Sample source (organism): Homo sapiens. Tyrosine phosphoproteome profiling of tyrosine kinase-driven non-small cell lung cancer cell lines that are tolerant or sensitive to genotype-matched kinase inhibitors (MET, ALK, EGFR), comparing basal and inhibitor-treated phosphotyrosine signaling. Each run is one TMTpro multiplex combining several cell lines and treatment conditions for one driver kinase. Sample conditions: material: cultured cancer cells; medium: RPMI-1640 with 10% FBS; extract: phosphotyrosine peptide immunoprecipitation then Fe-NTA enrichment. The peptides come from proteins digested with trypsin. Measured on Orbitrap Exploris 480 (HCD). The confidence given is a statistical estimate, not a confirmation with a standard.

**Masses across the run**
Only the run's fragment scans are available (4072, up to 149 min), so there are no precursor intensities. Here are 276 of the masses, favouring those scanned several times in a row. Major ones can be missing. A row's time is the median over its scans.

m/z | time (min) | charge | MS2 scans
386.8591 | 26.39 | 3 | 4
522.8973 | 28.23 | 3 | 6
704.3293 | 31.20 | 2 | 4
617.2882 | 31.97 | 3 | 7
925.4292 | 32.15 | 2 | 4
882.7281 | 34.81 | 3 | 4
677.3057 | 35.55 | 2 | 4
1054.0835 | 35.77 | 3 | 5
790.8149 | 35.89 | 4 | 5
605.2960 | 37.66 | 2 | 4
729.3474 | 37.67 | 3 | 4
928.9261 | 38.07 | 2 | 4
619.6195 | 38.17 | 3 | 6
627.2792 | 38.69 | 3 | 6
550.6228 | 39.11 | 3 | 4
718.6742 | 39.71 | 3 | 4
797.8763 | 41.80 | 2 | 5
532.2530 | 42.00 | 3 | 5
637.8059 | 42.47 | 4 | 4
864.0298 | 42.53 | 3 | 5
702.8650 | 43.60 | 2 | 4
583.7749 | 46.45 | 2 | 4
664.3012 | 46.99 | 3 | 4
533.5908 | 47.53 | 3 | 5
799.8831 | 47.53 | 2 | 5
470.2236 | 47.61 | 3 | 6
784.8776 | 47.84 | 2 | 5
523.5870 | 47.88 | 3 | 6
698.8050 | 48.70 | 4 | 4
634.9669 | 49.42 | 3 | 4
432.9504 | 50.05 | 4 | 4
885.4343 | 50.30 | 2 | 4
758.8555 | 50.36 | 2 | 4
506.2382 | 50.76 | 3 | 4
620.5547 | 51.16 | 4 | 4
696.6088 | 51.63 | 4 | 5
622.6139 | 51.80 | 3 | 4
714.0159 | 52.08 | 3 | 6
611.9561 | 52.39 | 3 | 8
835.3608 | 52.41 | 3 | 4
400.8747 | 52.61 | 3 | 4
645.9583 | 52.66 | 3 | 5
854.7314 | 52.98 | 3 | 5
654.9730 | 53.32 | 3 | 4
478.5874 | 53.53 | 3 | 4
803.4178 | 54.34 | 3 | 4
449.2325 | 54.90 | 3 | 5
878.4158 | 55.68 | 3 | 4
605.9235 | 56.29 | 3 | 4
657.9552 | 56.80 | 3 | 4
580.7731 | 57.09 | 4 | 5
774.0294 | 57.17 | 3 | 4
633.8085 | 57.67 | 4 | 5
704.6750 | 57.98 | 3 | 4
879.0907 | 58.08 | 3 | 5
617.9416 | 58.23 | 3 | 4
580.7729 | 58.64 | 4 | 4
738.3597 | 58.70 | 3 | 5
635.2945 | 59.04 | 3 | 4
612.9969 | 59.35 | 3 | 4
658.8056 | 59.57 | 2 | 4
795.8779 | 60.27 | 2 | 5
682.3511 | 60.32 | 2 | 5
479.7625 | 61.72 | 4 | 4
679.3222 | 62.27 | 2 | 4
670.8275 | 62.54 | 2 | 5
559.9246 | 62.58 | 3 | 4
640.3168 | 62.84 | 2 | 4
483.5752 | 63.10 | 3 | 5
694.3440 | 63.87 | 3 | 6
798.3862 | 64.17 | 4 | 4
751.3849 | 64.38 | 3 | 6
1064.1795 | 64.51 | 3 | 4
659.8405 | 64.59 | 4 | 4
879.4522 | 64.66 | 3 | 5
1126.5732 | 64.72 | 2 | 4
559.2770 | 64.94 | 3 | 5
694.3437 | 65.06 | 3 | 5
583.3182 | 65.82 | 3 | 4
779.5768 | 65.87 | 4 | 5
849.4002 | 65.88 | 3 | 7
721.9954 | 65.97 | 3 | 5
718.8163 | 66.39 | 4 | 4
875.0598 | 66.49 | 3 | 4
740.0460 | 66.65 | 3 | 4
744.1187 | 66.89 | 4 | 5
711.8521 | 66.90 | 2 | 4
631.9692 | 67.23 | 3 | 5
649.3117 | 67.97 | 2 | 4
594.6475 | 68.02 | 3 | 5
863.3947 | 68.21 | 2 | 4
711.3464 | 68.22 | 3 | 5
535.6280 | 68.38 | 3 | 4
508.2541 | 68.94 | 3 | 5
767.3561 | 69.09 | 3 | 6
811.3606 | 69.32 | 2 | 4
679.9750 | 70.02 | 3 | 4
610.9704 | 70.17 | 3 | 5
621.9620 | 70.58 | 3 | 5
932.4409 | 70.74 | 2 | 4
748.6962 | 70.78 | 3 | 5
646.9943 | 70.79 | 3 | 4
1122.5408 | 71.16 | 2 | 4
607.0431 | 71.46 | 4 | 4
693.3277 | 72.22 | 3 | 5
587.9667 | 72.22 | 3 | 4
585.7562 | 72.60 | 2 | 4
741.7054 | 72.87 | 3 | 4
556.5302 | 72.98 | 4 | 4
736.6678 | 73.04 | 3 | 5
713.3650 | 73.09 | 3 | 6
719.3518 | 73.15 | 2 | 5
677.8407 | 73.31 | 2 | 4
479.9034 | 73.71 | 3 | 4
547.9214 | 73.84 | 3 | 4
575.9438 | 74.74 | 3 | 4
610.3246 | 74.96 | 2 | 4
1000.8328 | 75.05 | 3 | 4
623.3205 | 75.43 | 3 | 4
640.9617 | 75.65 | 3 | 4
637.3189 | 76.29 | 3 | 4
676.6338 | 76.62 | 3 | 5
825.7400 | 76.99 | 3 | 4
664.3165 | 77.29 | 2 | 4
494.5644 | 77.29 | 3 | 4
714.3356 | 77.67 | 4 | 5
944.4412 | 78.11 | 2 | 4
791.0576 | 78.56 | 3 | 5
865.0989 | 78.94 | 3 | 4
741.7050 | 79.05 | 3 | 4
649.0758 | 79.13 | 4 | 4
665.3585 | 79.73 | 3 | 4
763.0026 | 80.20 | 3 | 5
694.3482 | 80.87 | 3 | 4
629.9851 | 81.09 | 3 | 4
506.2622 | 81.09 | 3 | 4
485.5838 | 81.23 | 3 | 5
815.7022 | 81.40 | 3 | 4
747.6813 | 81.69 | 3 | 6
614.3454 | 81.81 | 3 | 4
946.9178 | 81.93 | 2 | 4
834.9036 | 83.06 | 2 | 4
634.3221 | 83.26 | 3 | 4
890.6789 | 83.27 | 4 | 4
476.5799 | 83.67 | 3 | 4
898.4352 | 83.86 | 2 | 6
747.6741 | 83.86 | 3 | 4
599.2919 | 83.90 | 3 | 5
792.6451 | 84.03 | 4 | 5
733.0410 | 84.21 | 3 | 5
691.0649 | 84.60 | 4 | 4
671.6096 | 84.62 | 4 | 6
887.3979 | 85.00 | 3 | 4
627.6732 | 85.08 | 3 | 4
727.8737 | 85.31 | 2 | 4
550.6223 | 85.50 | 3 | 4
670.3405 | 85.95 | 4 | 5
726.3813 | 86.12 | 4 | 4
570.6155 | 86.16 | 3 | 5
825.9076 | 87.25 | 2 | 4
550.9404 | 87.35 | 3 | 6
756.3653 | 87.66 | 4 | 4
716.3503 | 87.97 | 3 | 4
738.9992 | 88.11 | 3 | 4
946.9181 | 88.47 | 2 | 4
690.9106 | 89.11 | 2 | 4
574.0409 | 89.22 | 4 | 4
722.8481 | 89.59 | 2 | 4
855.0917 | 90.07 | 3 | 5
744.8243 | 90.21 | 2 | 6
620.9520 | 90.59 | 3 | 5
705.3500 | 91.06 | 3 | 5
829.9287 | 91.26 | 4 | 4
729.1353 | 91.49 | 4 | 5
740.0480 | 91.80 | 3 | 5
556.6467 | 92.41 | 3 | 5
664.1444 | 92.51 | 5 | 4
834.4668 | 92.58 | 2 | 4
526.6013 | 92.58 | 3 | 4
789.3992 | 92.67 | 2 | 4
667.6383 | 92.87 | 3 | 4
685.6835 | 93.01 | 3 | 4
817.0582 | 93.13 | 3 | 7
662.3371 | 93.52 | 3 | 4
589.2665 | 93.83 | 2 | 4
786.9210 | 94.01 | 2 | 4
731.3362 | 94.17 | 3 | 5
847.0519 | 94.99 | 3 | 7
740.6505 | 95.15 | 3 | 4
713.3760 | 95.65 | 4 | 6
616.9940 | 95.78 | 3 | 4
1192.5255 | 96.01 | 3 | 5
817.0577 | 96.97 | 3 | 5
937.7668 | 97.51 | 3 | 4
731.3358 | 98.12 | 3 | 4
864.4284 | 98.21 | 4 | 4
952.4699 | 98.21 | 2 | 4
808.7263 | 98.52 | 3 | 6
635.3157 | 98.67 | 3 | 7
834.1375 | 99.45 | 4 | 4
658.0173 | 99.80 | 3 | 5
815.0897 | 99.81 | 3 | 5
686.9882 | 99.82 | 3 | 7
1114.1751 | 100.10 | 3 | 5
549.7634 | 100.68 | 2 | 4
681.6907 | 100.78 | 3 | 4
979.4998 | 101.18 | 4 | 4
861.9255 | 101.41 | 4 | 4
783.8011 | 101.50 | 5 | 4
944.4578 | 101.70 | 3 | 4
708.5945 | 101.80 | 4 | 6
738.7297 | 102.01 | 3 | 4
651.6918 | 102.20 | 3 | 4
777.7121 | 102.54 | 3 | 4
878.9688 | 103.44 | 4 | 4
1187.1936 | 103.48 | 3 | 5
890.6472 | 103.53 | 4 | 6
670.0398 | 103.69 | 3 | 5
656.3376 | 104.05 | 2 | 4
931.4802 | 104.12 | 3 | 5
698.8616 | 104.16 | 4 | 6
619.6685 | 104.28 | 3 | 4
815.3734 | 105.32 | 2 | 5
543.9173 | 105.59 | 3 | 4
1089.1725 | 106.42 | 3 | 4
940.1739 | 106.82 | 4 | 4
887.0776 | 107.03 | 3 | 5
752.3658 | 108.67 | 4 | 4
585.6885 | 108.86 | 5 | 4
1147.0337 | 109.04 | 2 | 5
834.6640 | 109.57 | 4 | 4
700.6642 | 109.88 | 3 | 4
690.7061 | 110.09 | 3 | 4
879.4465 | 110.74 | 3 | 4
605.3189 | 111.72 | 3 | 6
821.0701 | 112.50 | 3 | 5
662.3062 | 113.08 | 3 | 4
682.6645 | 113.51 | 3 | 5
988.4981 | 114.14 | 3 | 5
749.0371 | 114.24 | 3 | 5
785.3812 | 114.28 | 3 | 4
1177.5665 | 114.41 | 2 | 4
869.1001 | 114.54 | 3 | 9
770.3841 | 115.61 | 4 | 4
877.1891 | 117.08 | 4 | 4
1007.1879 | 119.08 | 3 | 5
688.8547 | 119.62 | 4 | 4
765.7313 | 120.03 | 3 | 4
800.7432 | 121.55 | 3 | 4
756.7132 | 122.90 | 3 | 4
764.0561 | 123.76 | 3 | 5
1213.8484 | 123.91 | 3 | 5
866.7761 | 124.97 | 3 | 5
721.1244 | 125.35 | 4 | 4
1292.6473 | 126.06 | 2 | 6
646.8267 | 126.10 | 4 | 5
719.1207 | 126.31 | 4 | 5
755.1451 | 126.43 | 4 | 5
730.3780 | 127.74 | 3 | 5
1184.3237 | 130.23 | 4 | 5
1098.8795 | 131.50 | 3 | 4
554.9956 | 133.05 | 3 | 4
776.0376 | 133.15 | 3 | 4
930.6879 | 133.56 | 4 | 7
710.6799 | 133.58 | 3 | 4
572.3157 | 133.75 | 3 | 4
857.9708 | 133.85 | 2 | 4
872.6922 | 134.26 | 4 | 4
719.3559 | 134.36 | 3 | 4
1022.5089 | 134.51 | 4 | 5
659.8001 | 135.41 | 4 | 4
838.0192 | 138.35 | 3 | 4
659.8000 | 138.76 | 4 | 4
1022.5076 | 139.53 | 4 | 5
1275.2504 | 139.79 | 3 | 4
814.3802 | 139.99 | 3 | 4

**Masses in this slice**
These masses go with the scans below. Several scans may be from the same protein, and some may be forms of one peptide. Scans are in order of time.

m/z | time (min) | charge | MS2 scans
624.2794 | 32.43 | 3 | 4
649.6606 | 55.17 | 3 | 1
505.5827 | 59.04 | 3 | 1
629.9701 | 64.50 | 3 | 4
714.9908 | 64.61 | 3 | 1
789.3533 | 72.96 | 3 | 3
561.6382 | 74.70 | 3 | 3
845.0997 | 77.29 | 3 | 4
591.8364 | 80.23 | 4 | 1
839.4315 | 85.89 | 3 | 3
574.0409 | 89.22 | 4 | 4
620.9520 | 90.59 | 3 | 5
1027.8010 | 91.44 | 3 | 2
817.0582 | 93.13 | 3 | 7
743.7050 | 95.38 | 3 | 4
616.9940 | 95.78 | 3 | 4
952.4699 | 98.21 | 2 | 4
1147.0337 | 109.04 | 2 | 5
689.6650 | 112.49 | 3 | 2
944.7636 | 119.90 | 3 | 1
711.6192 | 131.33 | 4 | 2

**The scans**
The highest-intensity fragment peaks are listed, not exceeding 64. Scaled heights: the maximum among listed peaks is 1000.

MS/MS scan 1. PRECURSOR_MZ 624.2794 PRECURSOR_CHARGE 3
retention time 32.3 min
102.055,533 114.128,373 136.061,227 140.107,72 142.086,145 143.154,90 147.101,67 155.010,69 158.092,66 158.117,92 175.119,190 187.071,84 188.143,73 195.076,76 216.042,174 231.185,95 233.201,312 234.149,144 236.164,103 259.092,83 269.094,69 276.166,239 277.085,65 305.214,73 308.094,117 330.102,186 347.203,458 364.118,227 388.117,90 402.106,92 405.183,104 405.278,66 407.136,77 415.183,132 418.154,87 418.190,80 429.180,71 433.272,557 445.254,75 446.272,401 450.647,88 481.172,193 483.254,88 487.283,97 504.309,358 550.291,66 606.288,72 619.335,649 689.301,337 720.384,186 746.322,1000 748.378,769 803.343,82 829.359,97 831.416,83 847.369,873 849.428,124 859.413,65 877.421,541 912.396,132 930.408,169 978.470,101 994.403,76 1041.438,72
Interpretation: [TMTpro]-QADEEM[Oxidation]TGY[Phospho]VATR
Match probability: 0.99
Peak assignments: y_6 746.322 | y_7 847.369 | b_4 748.378 | b_3 619.335 | b_1 433.272 | b_5 877.421 | imm E 102.055 | y_3 347.203 | y_4 446.272 | b_2 504.309 | y_5 689.301 | y_2 276.166 | y_1 175.119 | a_4 720.384 | imm Y(ph) 216.042 | y_8-64 930.408 | y_7-18^2 415.183 | a_5 849.428 | y_7-18 829.359 | b_2-17 487.283 | internal TGY[Phospho] 402.106 | internal AD 187.071 | internal EE 259.092 | y_8 994.403 | tag ion 305.214 | a_1 405.278 | y_1-17 158.092 | b_5-18 859.413 | internal EM[Oxidation] 277.085

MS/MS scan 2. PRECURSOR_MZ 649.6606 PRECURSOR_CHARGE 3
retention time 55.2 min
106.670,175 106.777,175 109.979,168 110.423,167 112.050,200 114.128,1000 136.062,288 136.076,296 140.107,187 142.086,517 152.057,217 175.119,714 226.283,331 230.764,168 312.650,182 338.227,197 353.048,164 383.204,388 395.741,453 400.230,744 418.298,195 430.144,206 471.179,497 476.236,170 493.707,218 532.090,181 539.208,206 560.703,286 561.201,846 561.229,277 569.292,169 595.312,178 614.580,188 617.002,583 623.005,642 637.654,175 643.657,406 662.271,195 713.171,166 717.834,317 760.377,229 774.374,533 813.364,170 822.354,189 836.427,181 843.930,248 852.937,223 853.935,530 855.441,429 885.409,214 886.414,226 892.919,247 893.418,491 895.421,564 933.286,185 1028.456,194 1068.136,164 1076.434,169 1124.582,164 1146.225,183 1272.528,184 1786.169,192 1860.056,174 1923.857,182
Interpretation: [TMTpro]-LTRDETNY[Phospho]GIPQR
Match probability: 0.99
Peak assignments: y_3 400.230 | y_1 175.119 | prec-98^3 617.002 | b_10^2 774.374 | b_4^2 395.741 | prec-18^3 643.657 | y_3-17 383.204 | b_9^2 717.834 | imm Y 136.076 | b_3^2 338.227 | b_1 418.298 | y_8 1028.456 | y_10 1272.528 | y_6 813.364

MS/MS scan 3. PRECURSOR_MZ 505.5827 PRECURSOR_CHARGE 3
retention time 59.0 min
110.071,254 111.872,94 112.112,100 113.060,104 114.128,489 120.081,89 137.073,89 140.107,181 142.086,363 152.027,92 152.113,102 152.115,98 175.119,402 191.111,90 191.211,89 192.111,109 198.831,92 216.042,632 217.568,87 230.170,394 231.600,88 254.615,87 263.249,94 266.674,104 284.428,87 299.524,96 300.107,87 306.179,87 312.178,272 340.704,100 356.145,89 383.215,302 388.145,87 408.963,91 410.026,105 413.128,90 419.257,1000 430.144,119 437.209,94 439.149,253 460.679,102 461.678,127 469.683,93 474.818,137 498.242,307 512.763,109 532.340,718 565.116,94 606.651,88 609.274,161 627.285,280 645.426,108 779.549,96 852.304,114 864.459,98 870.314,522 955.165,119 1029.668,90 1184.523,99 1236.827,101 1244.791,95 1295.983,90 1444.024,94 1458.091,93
Interpretation: [TMTpro]-NLLY[Phospho]EDAHR
Match probability: 0.99
Peak assignments: b_1 419.257 | b_2 532.340 | imm Y(ph) 216.042 | y_6 870.314 | y_1 175.119 | y_4 498.242 | y_3 383.215 | y_5 627.285 | y_2 312.178 | imm H 110.071 | y_5-18 609.274 | y_6-18 852.304 | y_3^2 192.111 | b_3 645.426

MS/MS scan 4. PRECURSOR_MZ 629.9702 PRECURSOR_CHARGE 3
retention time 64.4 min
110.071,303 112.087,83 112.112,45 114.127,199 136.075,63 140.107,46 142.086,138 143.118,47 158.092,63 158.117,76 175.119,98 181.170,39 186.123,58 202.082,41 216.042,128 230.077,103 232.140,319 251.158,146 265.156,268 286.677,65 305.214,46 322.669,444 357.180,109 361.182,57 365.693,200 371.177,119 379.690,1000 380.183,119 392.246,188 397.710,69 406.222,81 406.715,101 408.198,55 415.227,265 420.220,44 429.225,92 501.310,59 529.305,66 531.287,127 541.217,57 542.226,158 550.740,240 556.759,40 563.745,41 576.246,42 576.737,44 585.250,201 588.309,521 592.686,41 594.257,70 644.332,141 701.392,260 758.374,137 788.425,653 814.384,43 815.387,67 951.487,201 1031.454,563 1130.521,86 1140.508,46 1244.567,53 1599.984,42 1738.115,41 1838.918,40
Interpretation: [TMTpro]-SHDNVY[Phospho]SLGGLEGR
Match probability: 0.99
Peak assignments: b_4^2 379.690 | y_8 788.425 | y_9 1031.454 | y_6 588.309 | b_3^2 322.669 | y_2 232.140 | imm H 110.071 | b_2^2 265.156 | y_7 701.392 | b_6^2 550.740 | b_7-18^2 585.250 | b_1 392.246 | b_6-17^2 542.226 | b_3 644.332 | b_4 758.374 | imm Y(ph) 216.042 | y_5 531.287 | b_4-17^2 371.177 | internal DN 230.077 | y_1 175.119 | b_5^2 429.225 | y_10 1130.521 | imm R-17 112.087 | b_7^2 594.257 | b_2 529.305 | y_1-17 158.092 | imm Y 136.075 | a_2 501.310 | y_3 361.182 | y_11 1244.567 | tag ion 305.214 | b_5-18^2 420.220 | internal DN-28 202.082 | y_10-18^2 556.759

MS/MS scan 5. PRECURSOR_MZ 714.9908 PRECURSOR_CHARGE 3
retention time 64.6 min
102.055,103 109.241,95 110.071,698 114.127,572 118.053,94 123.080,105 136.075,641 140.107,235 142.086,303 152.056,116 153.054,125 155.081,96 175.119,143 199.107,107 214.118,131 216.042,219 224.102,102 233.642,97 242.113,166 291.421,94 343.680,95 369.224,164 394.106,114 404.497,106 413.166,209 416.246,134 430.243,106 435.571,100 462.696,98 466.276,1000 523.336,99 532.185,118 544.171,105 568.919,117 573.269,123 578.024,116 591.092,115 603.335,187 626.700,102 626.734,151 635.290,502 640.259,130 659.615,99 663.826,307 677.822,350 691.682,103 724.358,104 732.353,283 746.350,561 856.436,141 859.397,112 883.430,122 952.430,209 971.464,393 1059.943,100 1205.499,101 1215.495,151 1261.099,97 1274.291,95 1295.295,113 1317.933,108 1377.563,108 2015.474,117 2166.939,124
Interpretation: [TMTpro]-STAYEDYY[Phospho]YHPPPR
Match probability: 0.45
Also possible: [TMTpro]-STAYEDY[Phospho]YYHPPPR - 0.40; [TMTpro]-STAYEDYYY[Phospho]HPPPR - 0.10
Peak assignments, taking the likeliest candidate: y_4 466.276 | imm H 110.071 | imm Y 136.075 | b_6 971.464 | imm Y(ph) 216.042 | y_5 603.335 | y_3 369.224 | y_1 175.119 | b_5 856.436 | b_8 1377.563 | imm E 102.055 | y_4^2 233.642

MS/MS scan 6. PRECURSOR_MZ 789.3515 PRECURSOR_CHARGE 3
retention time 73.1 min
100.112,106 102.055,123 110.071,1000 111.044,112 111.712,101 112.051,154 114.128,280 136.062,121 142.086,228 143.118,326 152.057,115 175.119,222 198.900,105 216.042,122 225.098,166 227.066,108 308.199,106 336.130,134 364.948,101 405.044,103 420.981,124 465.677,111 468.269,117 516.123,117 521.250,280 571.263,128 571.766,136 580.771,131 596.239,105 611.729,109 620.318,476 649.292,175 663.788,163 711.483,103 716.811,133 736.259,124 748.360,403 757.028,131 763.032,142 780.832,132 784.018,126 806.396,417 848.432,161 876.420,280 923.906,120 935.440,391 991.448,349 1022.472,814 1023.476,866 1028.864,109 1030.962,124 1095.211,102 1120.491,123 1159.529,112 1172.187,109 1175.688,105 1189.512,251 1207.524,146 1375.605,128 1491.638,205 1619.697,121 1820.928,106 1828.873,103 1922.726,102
Interpretation: [TMTpro]-Y[Phospho]TVQDESHSEWVSC[Carbamidomethyl]VR
Match probability: 0.99
Peak assignments: imm H 110.071 | y_8 isotope 1023.476 | y_8 1022.472 | y_5 620.318 | y_6 806.396 | b_3 748.360 | y_7 935.440 | b_5 991.448 | y_4 521.250 | b_4 876.420 | b_7-18 1189.512 | y_1 175.119 | b_2 649.292 | internal SH 225.098 | b_8-18^2 663.788 | b_7 1207.524 | y_9-18^2 isotope 571.766 | b_10^2 780.832 | y_9-18^2 571.263 | y_11 1375.605 | b_6 1120.491 | imm E 102.055 | imm Y(ph) 216.042 | y_9 1159.529

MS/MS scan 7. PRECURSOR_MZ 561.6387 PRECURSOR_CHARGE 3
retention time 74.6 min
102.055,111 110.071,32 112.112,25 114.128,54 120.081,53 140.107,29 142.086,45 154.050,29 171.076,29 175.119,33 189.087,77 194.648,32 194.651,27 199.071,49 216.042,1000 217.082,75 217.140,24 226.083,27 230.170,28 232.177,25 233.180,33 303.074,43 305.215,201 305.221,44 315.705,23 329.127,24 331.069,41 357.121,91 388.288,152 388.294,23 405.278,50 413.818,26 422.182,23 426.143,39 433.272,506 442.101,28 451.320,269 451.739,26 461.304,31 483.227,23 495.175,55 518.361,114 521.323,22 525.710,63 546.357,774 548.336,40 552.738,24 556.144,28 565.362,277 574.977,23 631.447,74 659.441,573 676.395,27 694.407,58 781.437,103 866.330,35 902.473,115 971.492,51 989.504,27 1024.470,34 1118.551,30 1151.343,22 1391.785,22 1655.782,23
Interpretation: [TMTpro]-QLLY[Phospho]SENK[TMTpro]
Match probability: 0.99
Peak assignments: imm Y(ph) 216.042 | b_2 546.357 | b_3 659.441 | b_1 433.272 | y_2 565.362 | y_1 451.320 | tag ion 305.215 | b_4 902.473 | a_2 518.361 | imm E 102.055 | y_4 781.437 | internal LY[Phospho] 357.121 | internal SE-28 189.087 | internal SE 217.082 | a_3 631.447 | y_3 694.407 | b_5-18 971.492 | a_1 405.278 | internal SE-18 199.071 | internal Y[Phospho]S-28 303.074 | internal Y[Phospho]S 331.069 | y_2-17 548.336 | y_5 1024.470 | b_6 1118.551 | y_3-18 676.395 | b_5 989.504 | internal LY[Phospho]-28 329.127

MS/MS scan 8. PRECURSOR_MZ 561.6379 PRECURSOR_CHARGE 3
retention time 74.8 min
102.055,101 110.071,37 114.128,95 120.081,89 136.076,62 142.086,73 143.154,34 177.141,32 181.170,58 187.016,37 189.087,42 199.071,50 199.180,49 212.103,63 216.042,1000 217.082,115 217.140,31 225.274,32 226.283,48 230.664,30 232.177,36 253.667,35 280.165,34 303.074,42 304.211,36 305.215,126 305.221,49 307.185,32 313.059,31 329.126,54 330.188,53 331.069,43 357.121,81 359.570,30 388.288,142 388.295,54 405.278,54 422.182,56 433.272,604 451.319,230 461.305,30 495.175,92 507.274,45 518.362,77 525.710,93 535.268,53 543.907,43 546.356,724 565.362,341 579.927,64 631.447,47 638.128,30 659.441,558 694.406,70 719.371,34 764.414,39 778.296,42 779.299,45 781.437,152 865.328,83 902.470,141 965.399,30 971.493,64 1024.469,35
Same precursor as scan 7 and at about the same time. The peaks in common include scan 7's b_2, b_3, b_4, y_1, y_2, y_3, y_4 and y_5.
Interpretation: [TMTpro]-QLLY[Phospho]SENK[TMTpro]
Match probability: 0.99
Peak assignments: imm Y(ph) 216.042 | b_2 546.356 | b_1 433.272 | b_3 659.441 | y_2 565.362 | y_1 451.319 | y_4 781.437 | b_4 902.470 | tag ion 305.215 | internal SE 217.082 | imm E 102.055 | internal LY[Phospho] 357.121 | a_2 518.362 | y_3 694.406 | b_5-18 971.493 | imm Y 136.076 | a_1 405.278 | internal LY[Phospho]-28 329.126 | internal SE-18 199.071 | a_3 631.447 | internal Y[Phospho]S 331.069 | internal Y[Phospho]S-28 303.074 | internal SE-28 189.087 | y_4-17 764.414 | y_5 1024.469 | internal Y[Phospho]S-18 313.059

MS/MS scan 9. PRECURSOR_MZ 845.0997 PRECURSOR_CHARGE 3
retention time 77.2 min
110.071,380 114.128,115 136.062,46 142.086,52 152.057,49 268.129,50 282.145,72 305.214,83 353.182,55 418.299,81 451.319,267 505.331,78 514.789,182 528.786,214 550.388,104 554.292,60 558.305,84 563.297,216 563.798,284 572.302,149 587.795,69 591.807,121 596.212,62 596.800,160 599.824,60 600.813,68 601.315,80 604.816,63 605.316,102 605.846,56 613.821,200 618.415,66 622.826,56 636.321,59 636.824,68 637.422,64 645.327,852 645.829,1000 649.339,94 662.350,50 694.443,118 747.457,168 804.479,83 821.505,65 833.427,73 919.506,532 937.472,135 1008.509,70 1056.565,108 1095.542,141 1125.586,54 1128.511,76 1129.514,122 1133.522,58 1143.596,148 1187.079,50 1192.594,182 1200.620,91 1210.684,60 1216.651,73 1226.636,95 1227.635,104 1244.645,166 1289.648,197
Interpretation: [TMTpro]-LSLEGDHSTPPSAY[Phospho]GSVK[TMTpro]
Match probability: 0.99
Peak assignments: y_9^2 isotope 645.829 | y_9^2 645.327 | b_6 919.506 | imm H 110.071 | b_8-18^2 isotope 563.798 | y_1 451.319 | b_8-18^2 563.297 | b_7^2 528.786 | b_9-18^2 613.821 | y_9 1289.648 | y_8 1192.594 | b_4 747.457 | b_9 1244.645 | y_8^2 596.800 | b_8^2 572.302 | b_8 1143.596 | y_7 1095.542 | y_5 937.472 | y_4 694.443 | b_7 1056.565 | y_2 550.388 | b_9-18 isotope 1227.635 | b_9-18 1226.636 | tag ion 305.214 | b_5 804.479 | b_1 418.299 | b_2 505.331 | a_9 1216.651 | internal PPS 282.145 | y_6 1008.509 | y_8-18^2 587.795 | y_9-18^2 isotope 636.824 | b_3 618.415 | y_3 637.422 | internal PPSAY[Phospho] 596.212 | y_9-18^2 636.321 | b_9^2 622.826 | internal PPSA 353.182 | b_8-18 1125.586 | b_10-18^2 662.350

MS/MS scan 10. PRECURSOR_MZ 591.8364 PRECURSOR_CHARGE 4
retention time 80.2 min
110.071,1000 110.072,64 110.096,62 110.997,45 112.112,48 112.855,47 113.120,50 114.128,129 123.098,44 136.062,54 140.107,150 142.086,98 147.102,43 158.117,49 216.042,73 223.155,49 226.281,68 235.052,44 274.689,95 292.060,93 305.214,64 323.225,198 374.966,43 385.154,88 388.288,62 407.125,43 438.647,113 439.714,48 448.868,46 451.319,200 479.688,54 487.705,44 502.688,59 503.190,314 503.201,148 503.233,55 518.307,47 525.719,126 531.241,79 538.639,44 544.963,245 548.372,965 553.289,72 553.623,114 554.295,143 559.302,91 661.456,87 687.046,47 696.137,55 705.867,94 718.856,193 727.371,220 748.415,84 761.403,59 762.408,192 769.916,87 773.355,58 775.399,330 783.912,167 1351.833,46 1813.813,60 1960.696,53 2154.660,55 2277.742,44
Interpretation: [TMTpro]-IEGHQDAVT[Phospho]AALLIPK[TMTpro]
Match probability: 0.90
Peak assignments: imm H 110.071 | y_2 548.372 | y_1 451.319 | y_2^2 274.689 | y_3 661.456 | tag ion 305.214

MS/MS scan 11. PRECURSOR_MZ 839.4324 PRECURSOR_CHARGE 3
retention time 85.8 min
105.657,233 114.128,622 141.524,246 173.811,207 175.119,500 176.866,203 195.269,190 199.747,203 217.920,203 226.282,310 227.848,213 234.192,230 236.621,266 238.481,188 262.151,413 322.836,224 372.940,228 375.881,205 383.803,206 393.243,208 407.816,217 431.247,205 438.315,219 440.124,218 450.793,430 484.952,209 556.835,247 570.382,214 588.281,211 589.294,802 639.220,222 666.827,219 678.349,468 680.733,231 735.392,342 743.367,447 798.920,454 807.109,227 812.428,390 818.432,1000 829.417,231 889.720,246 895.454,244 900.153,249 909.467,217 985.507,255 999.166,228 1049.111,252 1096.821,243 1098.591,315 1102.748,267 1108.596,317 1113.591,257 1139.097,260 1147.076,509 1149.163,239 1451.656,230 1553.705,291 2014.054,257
Interpretation: [TMTpro]-K[TMTpro]YPDY[Phospho]IQIAM[Oxidation]PTESR
Match probability: 0.99
Peak assignments: y_5 589.294 | y_1 175.119 | b_5^2 678.349 | b_7^2 798.920 | y_7-64 743.367 | b_2^2 450.793 | y_2 262.151 | b_4^2 556.835

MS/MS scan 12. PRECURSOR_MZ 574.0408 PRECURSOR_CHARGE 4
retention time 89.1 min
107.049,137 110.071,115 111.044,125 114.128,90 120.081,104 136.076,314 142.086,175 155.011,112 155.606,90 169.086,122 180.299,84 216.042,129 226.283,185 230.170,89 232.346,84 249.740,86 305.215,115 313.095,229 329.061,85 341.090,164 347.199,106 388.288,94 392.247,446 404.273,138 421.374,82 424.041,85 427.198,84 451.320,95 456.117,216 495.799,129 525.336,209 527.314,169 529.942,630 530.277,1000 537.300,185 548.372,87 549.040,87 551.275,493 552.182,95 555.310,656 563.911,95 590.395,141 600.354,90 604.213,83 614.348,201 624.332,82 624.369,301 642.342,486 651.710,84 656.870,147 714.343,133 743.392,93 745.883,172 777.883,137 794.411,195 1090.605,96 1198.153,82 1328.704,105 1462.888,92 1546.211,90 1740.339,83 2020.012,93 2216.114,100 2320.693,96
Interpretation: [TMTpro]-SYSPY[Phospho]DM[Oxidation]LESIRK[TMTpro]
Match probability: 0.99
Peak assignments: b_2 555.310 | y_10^3 551.275 | b_3 642.342 | b_1 392.247 | imm Y 136.076 | internal PY[Phospho]D 456.117 | y_6^2 525.336 | a_3 614.348 | b_2-18 537.300 | y_9-64^2 745.883 | a_2 527.314 | y_2-17 590.395 | y_4^2 404.273 | y_9^2 777.883 | imm Y(ph) 216.042 | tag ion 305.215 | y_1 451.320 | b_3-18 624.332

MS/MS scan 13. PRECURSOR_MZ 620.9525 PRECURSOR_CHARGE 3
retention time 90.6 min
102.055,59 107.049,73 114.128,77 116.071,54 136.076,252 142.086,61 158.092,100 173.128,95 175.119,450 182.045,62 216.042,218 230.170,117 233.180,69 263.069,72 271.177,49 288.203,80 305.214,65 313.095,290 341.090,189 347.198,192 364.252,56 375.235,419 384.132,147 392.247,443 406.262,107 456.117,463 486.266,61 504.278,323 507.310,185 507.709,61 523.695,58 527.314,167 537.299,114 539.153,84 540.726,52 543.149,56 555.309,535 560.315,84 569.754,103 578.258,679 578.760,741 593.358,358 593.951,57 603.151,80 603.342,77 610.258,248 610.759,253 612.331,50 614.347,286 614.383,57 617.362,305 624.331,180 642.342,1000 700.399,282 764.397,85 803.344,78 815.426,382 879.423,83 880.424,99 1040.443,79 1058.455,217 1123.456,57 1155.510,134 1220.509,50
Relative to scan 12, this peptide measures about 432.30 Da lighter. Recurring here: that scan's b_1, b_2 and b_3.
Interpretation: [TMTpro]-SYSPY[Phospho]DM[Oxidation]LESIR
Match probability: 0.99
Peak assignments: b_3 642.342 | y_9-64^2 isotope 578.760 | y_9-64^2 578.258 | b_2 555.309 | internal PY[Phospho]D 456.117 | y_1 175.119 | b_1 392.247 | y_3 375.235 | y_7-64 815.426 | y_4 504.278 | y_5 617.362 | internal PY[Phospho]-28 313.095 | a_3 614.347 | y_6-64 700.399 | y_9^2 isotope 610.759 | imm Y 136.076 | y_9^2 610.258 | imm Y(ph) 216.042 | y_8-64 1058.455 | internal PY[Phospho] 341.090 | b_3-18 624.331 | a_2 527.314 | y_9-64 1155.510 | b_2-18 537.299 | y_1-17 158.092 | y_6 764.397 | y_7 879.423 | internal PY[Phospho]DM[Oxidation] 603.151 | y_2 288.203 | internal DM[Oxidation] 263.069 | tag ion 305.214 | y_4-18 486.266 | imm E 102.055 | a_1 364.252 | internal SPY[Phospho]D 543.149 | y_2-17 271.177

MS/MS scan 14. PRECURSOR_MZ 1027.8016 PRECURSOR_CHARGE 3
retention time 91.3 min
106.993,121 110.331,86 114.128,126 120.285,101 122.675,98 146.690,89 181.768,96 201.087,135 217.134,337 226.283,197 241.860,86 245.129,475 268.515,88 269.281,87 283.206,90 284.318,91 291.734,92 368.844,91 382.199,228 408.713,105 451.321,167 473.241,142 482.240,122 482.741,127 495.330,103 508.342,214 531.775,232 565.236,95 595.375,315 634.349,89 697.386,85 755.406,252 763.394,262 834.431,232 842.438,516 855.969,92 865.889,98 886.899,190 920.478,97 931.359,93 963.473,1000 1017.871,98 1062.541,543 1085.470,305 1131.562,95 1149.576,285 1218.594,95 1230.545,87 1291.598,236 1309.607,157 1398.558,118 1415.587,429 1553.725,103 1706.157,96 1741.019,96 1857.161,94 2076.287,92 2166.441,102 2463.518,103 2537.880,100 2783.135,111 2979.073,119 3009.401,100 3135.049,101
Interpretation: [TMTpro]-NSQEAEVSC[Carbamidomethyl]PFIDNTY[Phospho]SC[Carbamidomethyl]SGK[TMTpro]
Match probability: 0.99
Peak assignments: b_6 963.473 | b_7 1062.541 | y_5 842.438 | internal PF 245.129 | y_9 1415.587 | internal PF-28 217.134 | y_3 595.375 | y_6 1085.470 | b_8 1149.576 | b_4 763.394 | y_4 755.406 | b_9-18 1291.598 | b_5 834.431 | y_2 508.342 | y_12^2 886.899 | y_1 451.321 | b_9 1309.607 | internal PFID 473.241 | internal EA 201.087 | y_9-17 1398.558 | b_11 1553.725 | b_8-18 1131.562 | b_3 634.349

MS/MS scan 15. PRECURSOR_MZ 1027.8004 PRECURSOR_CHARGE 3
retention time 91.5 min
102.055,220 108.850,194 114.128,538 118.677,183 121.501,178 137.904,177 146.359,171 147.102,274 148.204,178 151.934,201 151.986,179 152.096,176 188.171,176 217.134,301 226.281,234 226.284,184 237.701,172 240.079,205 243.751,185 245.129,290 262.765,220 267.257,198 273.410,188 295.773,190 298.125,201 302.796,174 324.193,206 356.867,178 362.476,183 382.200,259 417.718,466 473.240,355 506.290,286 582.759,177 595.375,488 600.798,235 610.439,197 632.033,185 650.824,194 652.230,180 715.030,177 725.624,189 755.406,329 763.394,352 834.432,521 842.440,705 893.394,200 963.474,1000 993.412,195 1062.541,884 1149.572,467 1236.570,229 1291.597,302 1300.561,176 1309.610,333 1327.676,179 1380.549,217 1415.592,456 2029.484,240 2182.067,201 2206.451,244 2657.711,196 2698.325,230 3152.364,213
The same precursor as scan 14 and at about the same time. The peaks in common include scan 14's b_6, b_7, b_8, b_9, y_3, y_4, y_5 and y_9.
Interpretation: [TMTpro]-NSQEAEVSC[Carbamidomethyl]PFIDNTY[Phospho]SC[Carbamidomethyl]SGK[TMTpro]
Match probability: 0.99
Peak assignments: b_6 963.474 | b_7 1062.541 | y_5 842.440 | b_5 834.432 | y_3 595.375 | b_8 1149.572 | y_9 1415.592 | internal PFID 473.240 | b_4 763.394 | b_9 1309.610 | y_4 755.406 | b_9-18 1291.597 | b_2 506.290 | imm E 102.055 | y_8 1300.561

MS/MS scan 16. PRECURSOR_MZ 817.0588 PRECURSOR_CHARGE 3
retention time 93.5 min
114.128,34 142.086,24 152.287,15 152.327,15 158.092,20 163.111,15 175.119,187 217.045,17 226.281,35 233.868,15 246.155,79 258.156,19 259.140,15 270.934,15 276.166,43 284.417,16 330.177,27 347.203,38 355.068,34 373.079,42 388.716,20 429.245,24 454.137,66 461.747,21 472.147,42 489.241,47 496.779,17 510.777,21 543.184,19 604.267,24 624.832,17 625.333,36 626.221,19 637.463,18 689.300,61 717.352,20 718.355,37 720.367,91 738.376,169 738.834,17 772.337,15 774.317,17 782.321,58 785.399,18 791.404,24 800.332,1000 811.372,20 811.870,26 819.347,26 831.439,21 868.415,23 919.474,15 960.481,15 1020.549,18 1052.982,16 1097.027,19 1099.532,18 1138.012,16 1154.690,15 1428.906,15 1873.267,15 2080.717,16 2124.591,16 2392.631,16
Interpretation: [TMTpro]-RAEDGSVIDY[Phospho]ELIDQDAR
Match probability: 0.90
Peak assignments: y_1 175.119 | y_2 246.155 | y_4 489.241 | y_5 604.267 | y_1-17 158.092 | b_4^2 388.716 | y_6 717.352

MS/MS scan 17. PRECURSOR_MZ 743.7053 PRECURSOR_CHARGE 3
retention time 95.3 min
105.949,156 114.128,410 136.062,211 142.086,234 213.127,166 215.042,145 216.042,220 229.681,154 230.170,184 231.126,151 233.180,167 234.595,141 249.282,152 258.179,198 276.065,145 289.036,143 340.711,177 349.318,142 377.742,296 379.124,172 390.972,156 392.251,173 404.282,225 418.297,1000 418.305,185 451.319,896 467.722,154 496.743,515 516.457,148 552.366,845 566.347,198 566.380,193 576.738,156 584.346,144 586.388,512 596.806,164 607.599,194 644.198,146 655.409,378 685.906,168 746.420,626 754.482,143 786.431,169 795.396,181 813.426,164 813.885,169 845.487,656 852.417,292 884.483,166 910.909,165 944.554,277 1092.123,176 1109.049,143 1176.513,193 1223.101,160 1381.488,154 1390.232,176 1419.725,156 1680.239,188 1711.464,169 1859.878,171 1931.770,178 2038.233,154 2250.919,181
Interpretation: [TMTpro]-LPAC[Carbamidomethyl]VVDC[Carbamidomethyl]GTGY[Phospho]TK[TMTpro]
Match probability: 0.99
Peak assignments: b_1 418.297 | y_1 451.319 | y_2 552.366 | b_5 845.487 | b_4 746.420 | y_6-18^2 496.743 | b_3 586.388 | y_4 852.417 | b_6 944.554 | imm Y(ph) 216.042 | y_3 795.396

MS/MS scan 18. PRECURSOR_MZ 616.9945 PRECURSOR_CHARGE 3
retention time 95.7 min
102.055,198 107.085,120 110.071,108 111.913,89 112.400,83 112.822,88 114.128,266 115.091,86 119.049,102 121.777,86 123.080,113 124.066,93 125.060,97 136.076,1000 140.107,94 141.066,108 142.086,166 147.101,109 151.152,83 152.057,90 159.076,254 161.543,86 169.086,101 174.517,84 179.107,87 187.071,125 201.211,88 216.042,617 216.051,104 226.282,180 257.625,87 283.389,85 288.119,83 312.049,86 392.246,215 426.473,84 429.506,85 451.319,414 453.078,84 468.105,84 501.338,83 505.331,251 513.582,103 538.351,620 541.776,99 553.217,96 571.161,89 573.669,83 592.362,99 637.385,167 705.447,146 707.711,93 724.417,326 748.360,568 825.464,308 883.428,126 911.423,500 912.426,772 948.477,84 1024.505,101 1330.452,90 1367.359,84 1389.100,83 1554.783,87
Interpretation: [TMTpro]-SIY[Phospho]YITGESK[TMTpro]
Match probability: 0.99
Peak assignments: imm Y 136.076 | y_2 538.351 | imm Y(ph) 216.042 | b_3 748.360 | b_4 911.423 | y_1 451.319 | y_4 724.417 | y_5 825.464 | b_2 505.331 | b_1 392.246 | imm E 102.055 | a_4 883.428 | b_5 1024.505 | internal TGE 288.119

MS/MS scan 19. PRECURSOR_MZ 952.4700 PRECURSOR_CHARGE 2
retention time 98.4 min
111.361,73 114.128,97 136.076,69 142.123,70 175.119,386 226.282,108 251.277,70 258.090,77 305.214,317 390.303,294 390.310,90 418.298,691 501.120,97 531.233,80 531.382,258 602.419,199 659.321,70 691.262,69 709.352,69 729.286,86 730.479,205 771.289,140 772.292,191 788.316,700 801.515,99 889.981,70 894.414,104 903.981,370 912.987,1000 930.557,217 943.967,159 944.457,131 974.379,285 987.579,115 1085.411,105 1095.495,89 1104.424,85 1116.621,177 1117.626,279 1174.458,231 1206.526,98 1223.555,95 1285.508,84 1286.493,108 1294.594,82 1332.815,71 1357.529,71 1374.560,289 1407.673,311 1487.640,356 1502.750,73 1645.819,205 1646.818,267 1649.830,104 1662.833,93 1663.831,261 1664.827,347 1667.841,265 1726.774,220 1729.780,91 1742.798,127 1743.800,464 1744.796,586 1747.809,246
Interpretation: [TMTpro]-LLAQAEGEPC[Carbamidomethyl]Y[Phospho]IR
Match probability: 0.99
Peak assignments: y_5 788.316 | b_1 418.298 | y_1 175.119 | tag ion 305.214 | a_1 390.303 | y_7 974.379 | b_2 531.382 | y_9 1174.458 | b_6 930.557 | b_4 730.479 | b_3 602.419 | b_8 1116.621 | y_5-17 771.289 | b_7 987.579 | y_8-18 1085.411 | b_5 801.515 | internal PC[Carbamidomethyl]Y[Phospho] 501.120 | y_3 531.233 | imm Y 136.076 | y_4 691.262

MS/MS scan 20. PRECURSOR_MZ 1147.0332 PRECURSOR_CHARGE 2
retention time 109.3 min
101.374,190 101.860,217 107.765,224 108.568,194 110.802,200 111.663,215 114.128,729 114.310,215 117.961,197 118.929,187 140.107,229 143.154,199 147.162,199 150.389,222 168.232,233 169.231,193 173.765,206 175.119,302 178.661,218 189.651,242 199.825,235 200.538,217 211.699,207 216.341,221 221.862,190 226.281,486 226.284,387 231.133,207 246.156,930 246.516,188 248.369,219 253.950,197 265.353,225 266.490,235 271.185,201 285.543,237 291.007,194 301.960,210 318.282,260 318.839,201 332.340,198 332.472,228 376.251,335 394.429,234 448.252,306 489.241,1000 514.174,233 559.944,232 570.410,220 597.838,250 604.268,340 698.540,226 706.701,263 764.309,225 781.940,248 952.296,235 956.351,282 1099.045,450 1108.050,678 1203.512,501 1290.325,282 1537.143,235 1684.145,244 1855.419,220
Against scan 16, this peptide measures about 156.10 Da lighter. Shared peaks include scan 16's y_1, y_2, y_4 and y_5.
Interpretation: [TMTpro]-AEDGSVIDY[Phospho]ELIDQDAR
Match probability: 0.75
Also possible: [TMTpro]-AEDGS[Phospho]VIDYELIDQDAR - 0.10
Peak assignments, taking the likeliest candidate: y_4 489.241 | y_2 246.156 | y_5 604.268 | b_1 376.251 | y_1 175.119

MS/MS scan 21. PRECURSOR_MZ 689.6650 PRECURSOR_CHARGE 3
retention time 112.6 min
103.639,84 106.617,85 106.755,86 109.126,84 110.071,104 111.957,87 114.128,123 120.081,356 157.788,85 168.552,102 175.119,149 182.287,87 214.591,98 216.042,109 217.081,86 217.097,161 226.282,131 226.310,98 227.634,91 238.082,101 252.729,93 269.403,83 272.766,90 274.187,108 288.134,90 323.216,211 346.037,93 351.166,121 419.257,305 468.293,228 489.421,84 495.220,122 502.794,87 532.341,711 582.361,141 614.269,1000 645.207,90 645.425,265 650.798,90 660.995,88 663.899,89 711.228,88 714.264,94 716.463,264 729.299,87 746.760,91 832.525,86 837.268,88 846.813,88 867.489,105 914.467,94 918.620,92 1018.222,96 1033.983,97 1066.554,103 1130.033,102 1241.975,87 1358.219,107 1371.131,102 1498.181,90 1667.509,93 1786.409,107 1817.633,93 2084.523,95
Interpretation: [TMTpro]-NLIAFSEDGSDPY[Phospho]VR
Match probability: 0.99
Peak assignments: y_4 614.269 | b_2 532.341 | imm F 120.081 | b_1 419.257 | b_3 645.425 | b_4 716.463 | y_1 175.119 | imm Y(ph) 216.042 | y_2 274.187 | y_5 729.299

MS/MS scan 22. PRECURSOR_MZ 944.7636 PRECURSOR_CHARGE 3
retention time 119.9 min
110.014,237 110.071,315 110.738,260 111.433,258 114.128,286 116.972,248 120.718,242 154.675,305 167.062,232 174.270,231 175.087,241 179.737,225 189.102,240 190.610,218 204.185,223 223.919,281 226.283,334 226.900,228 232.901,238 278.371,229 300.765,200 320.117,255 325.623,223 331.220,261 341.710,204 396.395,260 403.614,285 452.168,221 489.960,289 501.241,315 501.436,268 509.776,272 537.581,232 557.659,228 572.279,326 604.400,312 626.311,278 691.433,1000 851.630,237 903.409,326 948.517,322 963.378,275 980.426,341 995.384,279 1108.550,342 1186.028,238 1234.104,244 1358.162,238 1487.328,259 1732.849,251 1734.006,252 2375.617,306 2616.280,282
Interpretation: [TMTpro]-LVSSPC[Carbamidomethyl]C[Carbamidomethyl]IVTSTY[Phospho]GWTANM[Oxidation]ER
Match probability: 0.70
Also possible: [TMTpro]-LVSSPC[Carbamidomethyl]C[Carbamidomethyl]IVT[Phospho]STYGWTANM[Oxidation]ER - 0.05; [TMTpro]-LVSSPC[Carbamidomethyl]C[Carbamidomethyl]IVTS[Phospho]TYGWTANM[Oxidation]ER - 0.05; another sequence or form - 0.20
Peak assignments, taking the likeliest candidate: b_4 691.433 | b_7 1108.550 | y_8 980.426 | y_5-64 572.279 | b_6 948.517 | y_4-64 501.241 | b_3 604.400

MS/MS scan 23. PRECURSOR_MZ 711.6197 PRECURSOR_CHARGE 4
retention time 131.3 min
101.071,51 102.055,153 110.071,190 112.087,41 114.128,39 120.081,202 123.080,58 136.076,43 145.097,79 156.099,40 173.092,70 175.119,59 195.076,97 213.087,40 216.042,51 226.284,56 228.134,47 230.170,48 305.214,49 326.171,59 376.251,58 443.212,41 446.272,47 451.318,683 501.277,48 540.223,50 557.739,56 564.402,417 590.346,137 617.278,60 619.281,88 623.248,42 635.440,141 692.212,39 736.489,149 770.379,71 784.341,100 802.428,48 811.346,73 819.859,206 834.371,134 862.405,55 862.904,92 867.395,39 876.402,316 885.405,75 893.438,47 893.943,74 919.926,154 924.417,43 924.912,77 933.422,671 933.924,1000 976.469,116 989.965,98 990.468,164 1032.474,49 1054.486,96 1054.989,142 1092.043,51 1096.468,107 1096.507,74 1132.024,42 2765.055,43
Interpretation: [TMTpro]-AY[Phospho]TNFDAERDALNIETAIK[TMTpro]
Match probability: 0.99
Peak assignments: b_13^2 isotope 933.924 | y_1 451.318 | b_13^2 933.422 | y_2 564.402 | b_12^2 876.402 | b_11^2 819.859 | imm F 120.081 | b_14^2 isotope 990.468 | imm E 102.055 | y_4 736.489 | b_15^2 isotope 1054.989 | y_3 635.440 | b_4 834.371 | b_6 1096.468 | b_10^2 784.341 | b_14^2 989.965 | b_15^2 1054.486 | b_2 619.281 | internal TA-28 145.097 | b_13-17^2 924.912 | b_11-17^2 811.346 | internal TA 173.092 | b_1 376.251 | imm Y(ph) 216.042 | tag ion 305.214 | internal LN 228.134 | b_13-18^2 924.417 | imm Y 136.076 | b_17-17^2 1132.024 | imm R-17 112.087 | b_12-18^2 867.395

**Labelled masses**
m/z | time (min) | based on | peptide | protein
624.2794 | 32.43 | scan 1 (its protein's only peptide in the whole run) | [TMTpro]-QADEEM[Oxidation]TGY[Phospho]VATR | MAPK11 (rests on one peptide)
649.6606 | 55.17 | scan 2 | [TMTpro]-LTRDETNY[Phospho]GIPQR | RACK1
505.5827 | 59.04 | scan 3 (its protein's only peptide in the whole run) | [TMTpro]-NLLY[Phospho]EDAHR | ARHGEF10L (rests on one peptide)
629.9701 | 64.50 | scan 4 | [TMTpro]-SHDNVY[Phospho]SLGGLEGR | PHLDB2
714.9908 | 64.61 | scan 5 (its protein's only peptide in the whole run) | [TMTpro]-STAYEDYY[Phospho]YHPPPR (site uncertain) | HNRNPR (rests on one peptide)
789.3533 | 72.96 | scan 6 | [TMTpro]-Y[Phospho]TVQDESHSEWVSC[Carbamidomethyl]VR | RACK1
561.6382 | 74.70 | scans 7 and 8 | [TMTpro]-QLLY[Phospho]SENK[TMTpro] | FRK
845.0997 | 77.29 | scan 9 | [TMTpro]-LSLEGDHSTPPSAY[Phospho]GSVK[TMTpro] | ANXA2 (or a close relative)
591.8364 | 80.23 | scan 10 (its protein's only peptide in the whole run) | [TMTpro]-IEGHQDAVT[Phospho]AALLIPK[TMTpro] | WDFY1 (rests on one peptide)
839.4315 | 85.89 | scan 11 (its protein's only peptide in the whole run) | [TMTpro]-K[TMTpro]YPDY[Phospho]IQIAM[Oxidation]PTESR | SGMS2 (rests on one peptide)
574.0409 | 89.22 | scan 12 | [TMTpro]-SYSPY[Phospho]DM[Oxidation]LESIRK[TMTpro] | ANXA2 (or a close relative)
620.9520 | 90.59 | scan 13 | [TMTpro]-SYSPY[Phospho]DM[Oxidation]LESIR | ANXA2 (or a close relative)
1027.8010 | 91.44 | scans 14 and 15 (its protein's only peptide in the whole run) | [TMTpro]-NSQEAEVSC[Carbamidomethyl]PFIDNTY[Phospho]SC[Carbamidomethyl]SGK[TMTpro] | RBCK1 (rests on one peptide)
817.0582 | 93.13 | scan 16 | [TMTpro]-RAEDGSVIDY[Phospho]ELIDQDAR | ANXA2
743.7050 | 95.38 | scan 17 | [TMTpro]-LPAC[Carbamidomethyl]VVDC[Carbamidomethyl]GTGY[Phospho]TK[TMTpro] | ACTR3
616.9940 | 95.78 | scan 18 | [TMTpro]-SIY[Phospho]YITGESK[TMTpro] | HSP90AB1 (or a close relative)
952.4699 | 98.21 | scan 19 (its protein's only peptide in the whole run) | [TMTpro]-LLAQAEGEPC[Carbamidomethyl]Y[Phospho]IR | TYK2 (rests on one peptide)
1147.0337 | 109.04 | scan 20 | [TMTpro]-AEDGSVIDY[Phospho]ELIDQDAR (site uncertain) | ANXA2
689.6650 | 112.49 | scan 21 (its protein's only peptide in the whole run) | [TMTpro]-NLIAFSEDGSDPY[Phospho]VR | ESYT2 (rests on one peptide)
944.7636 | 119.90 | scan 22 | [TMTpro]-LVSSPC[Carbamidomethyl]C[Carbamidomethyl]IVTSTY[Phospho]GWTANM[Oxidation]ER (site uncertain) | HSP90AB1
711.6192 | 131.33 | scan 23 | [TMTpro]-AY[Phospho]TNFDAERDALNIETAIK[TMTpro] | ANXA2 (or a close relative)

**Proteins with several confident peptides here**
- Scans 2 and 6: 2 peptides of Small ribosomal subunit protein RACK1 (RACK1, P63244). These scans cover residues 45-57 and 140-155 of its 317 residues.
- Scans 9, 12, 13, 16, 20 and 23: 6 peptides of Annexin A2 (ANXA2, P07355). These scans cover residues 11-47, 179-196 and 234-246 of its 339 residues. 4 of the peptides could also come from a close relative.
- Scans 18 and 22: 2 peptides of Heat shock protein HSP 90-beta (HSP90AB1, P08238). These scans cover residues 482-491 and 584-604 of its 724 residues. 1 of the peptides could also come from a close relative.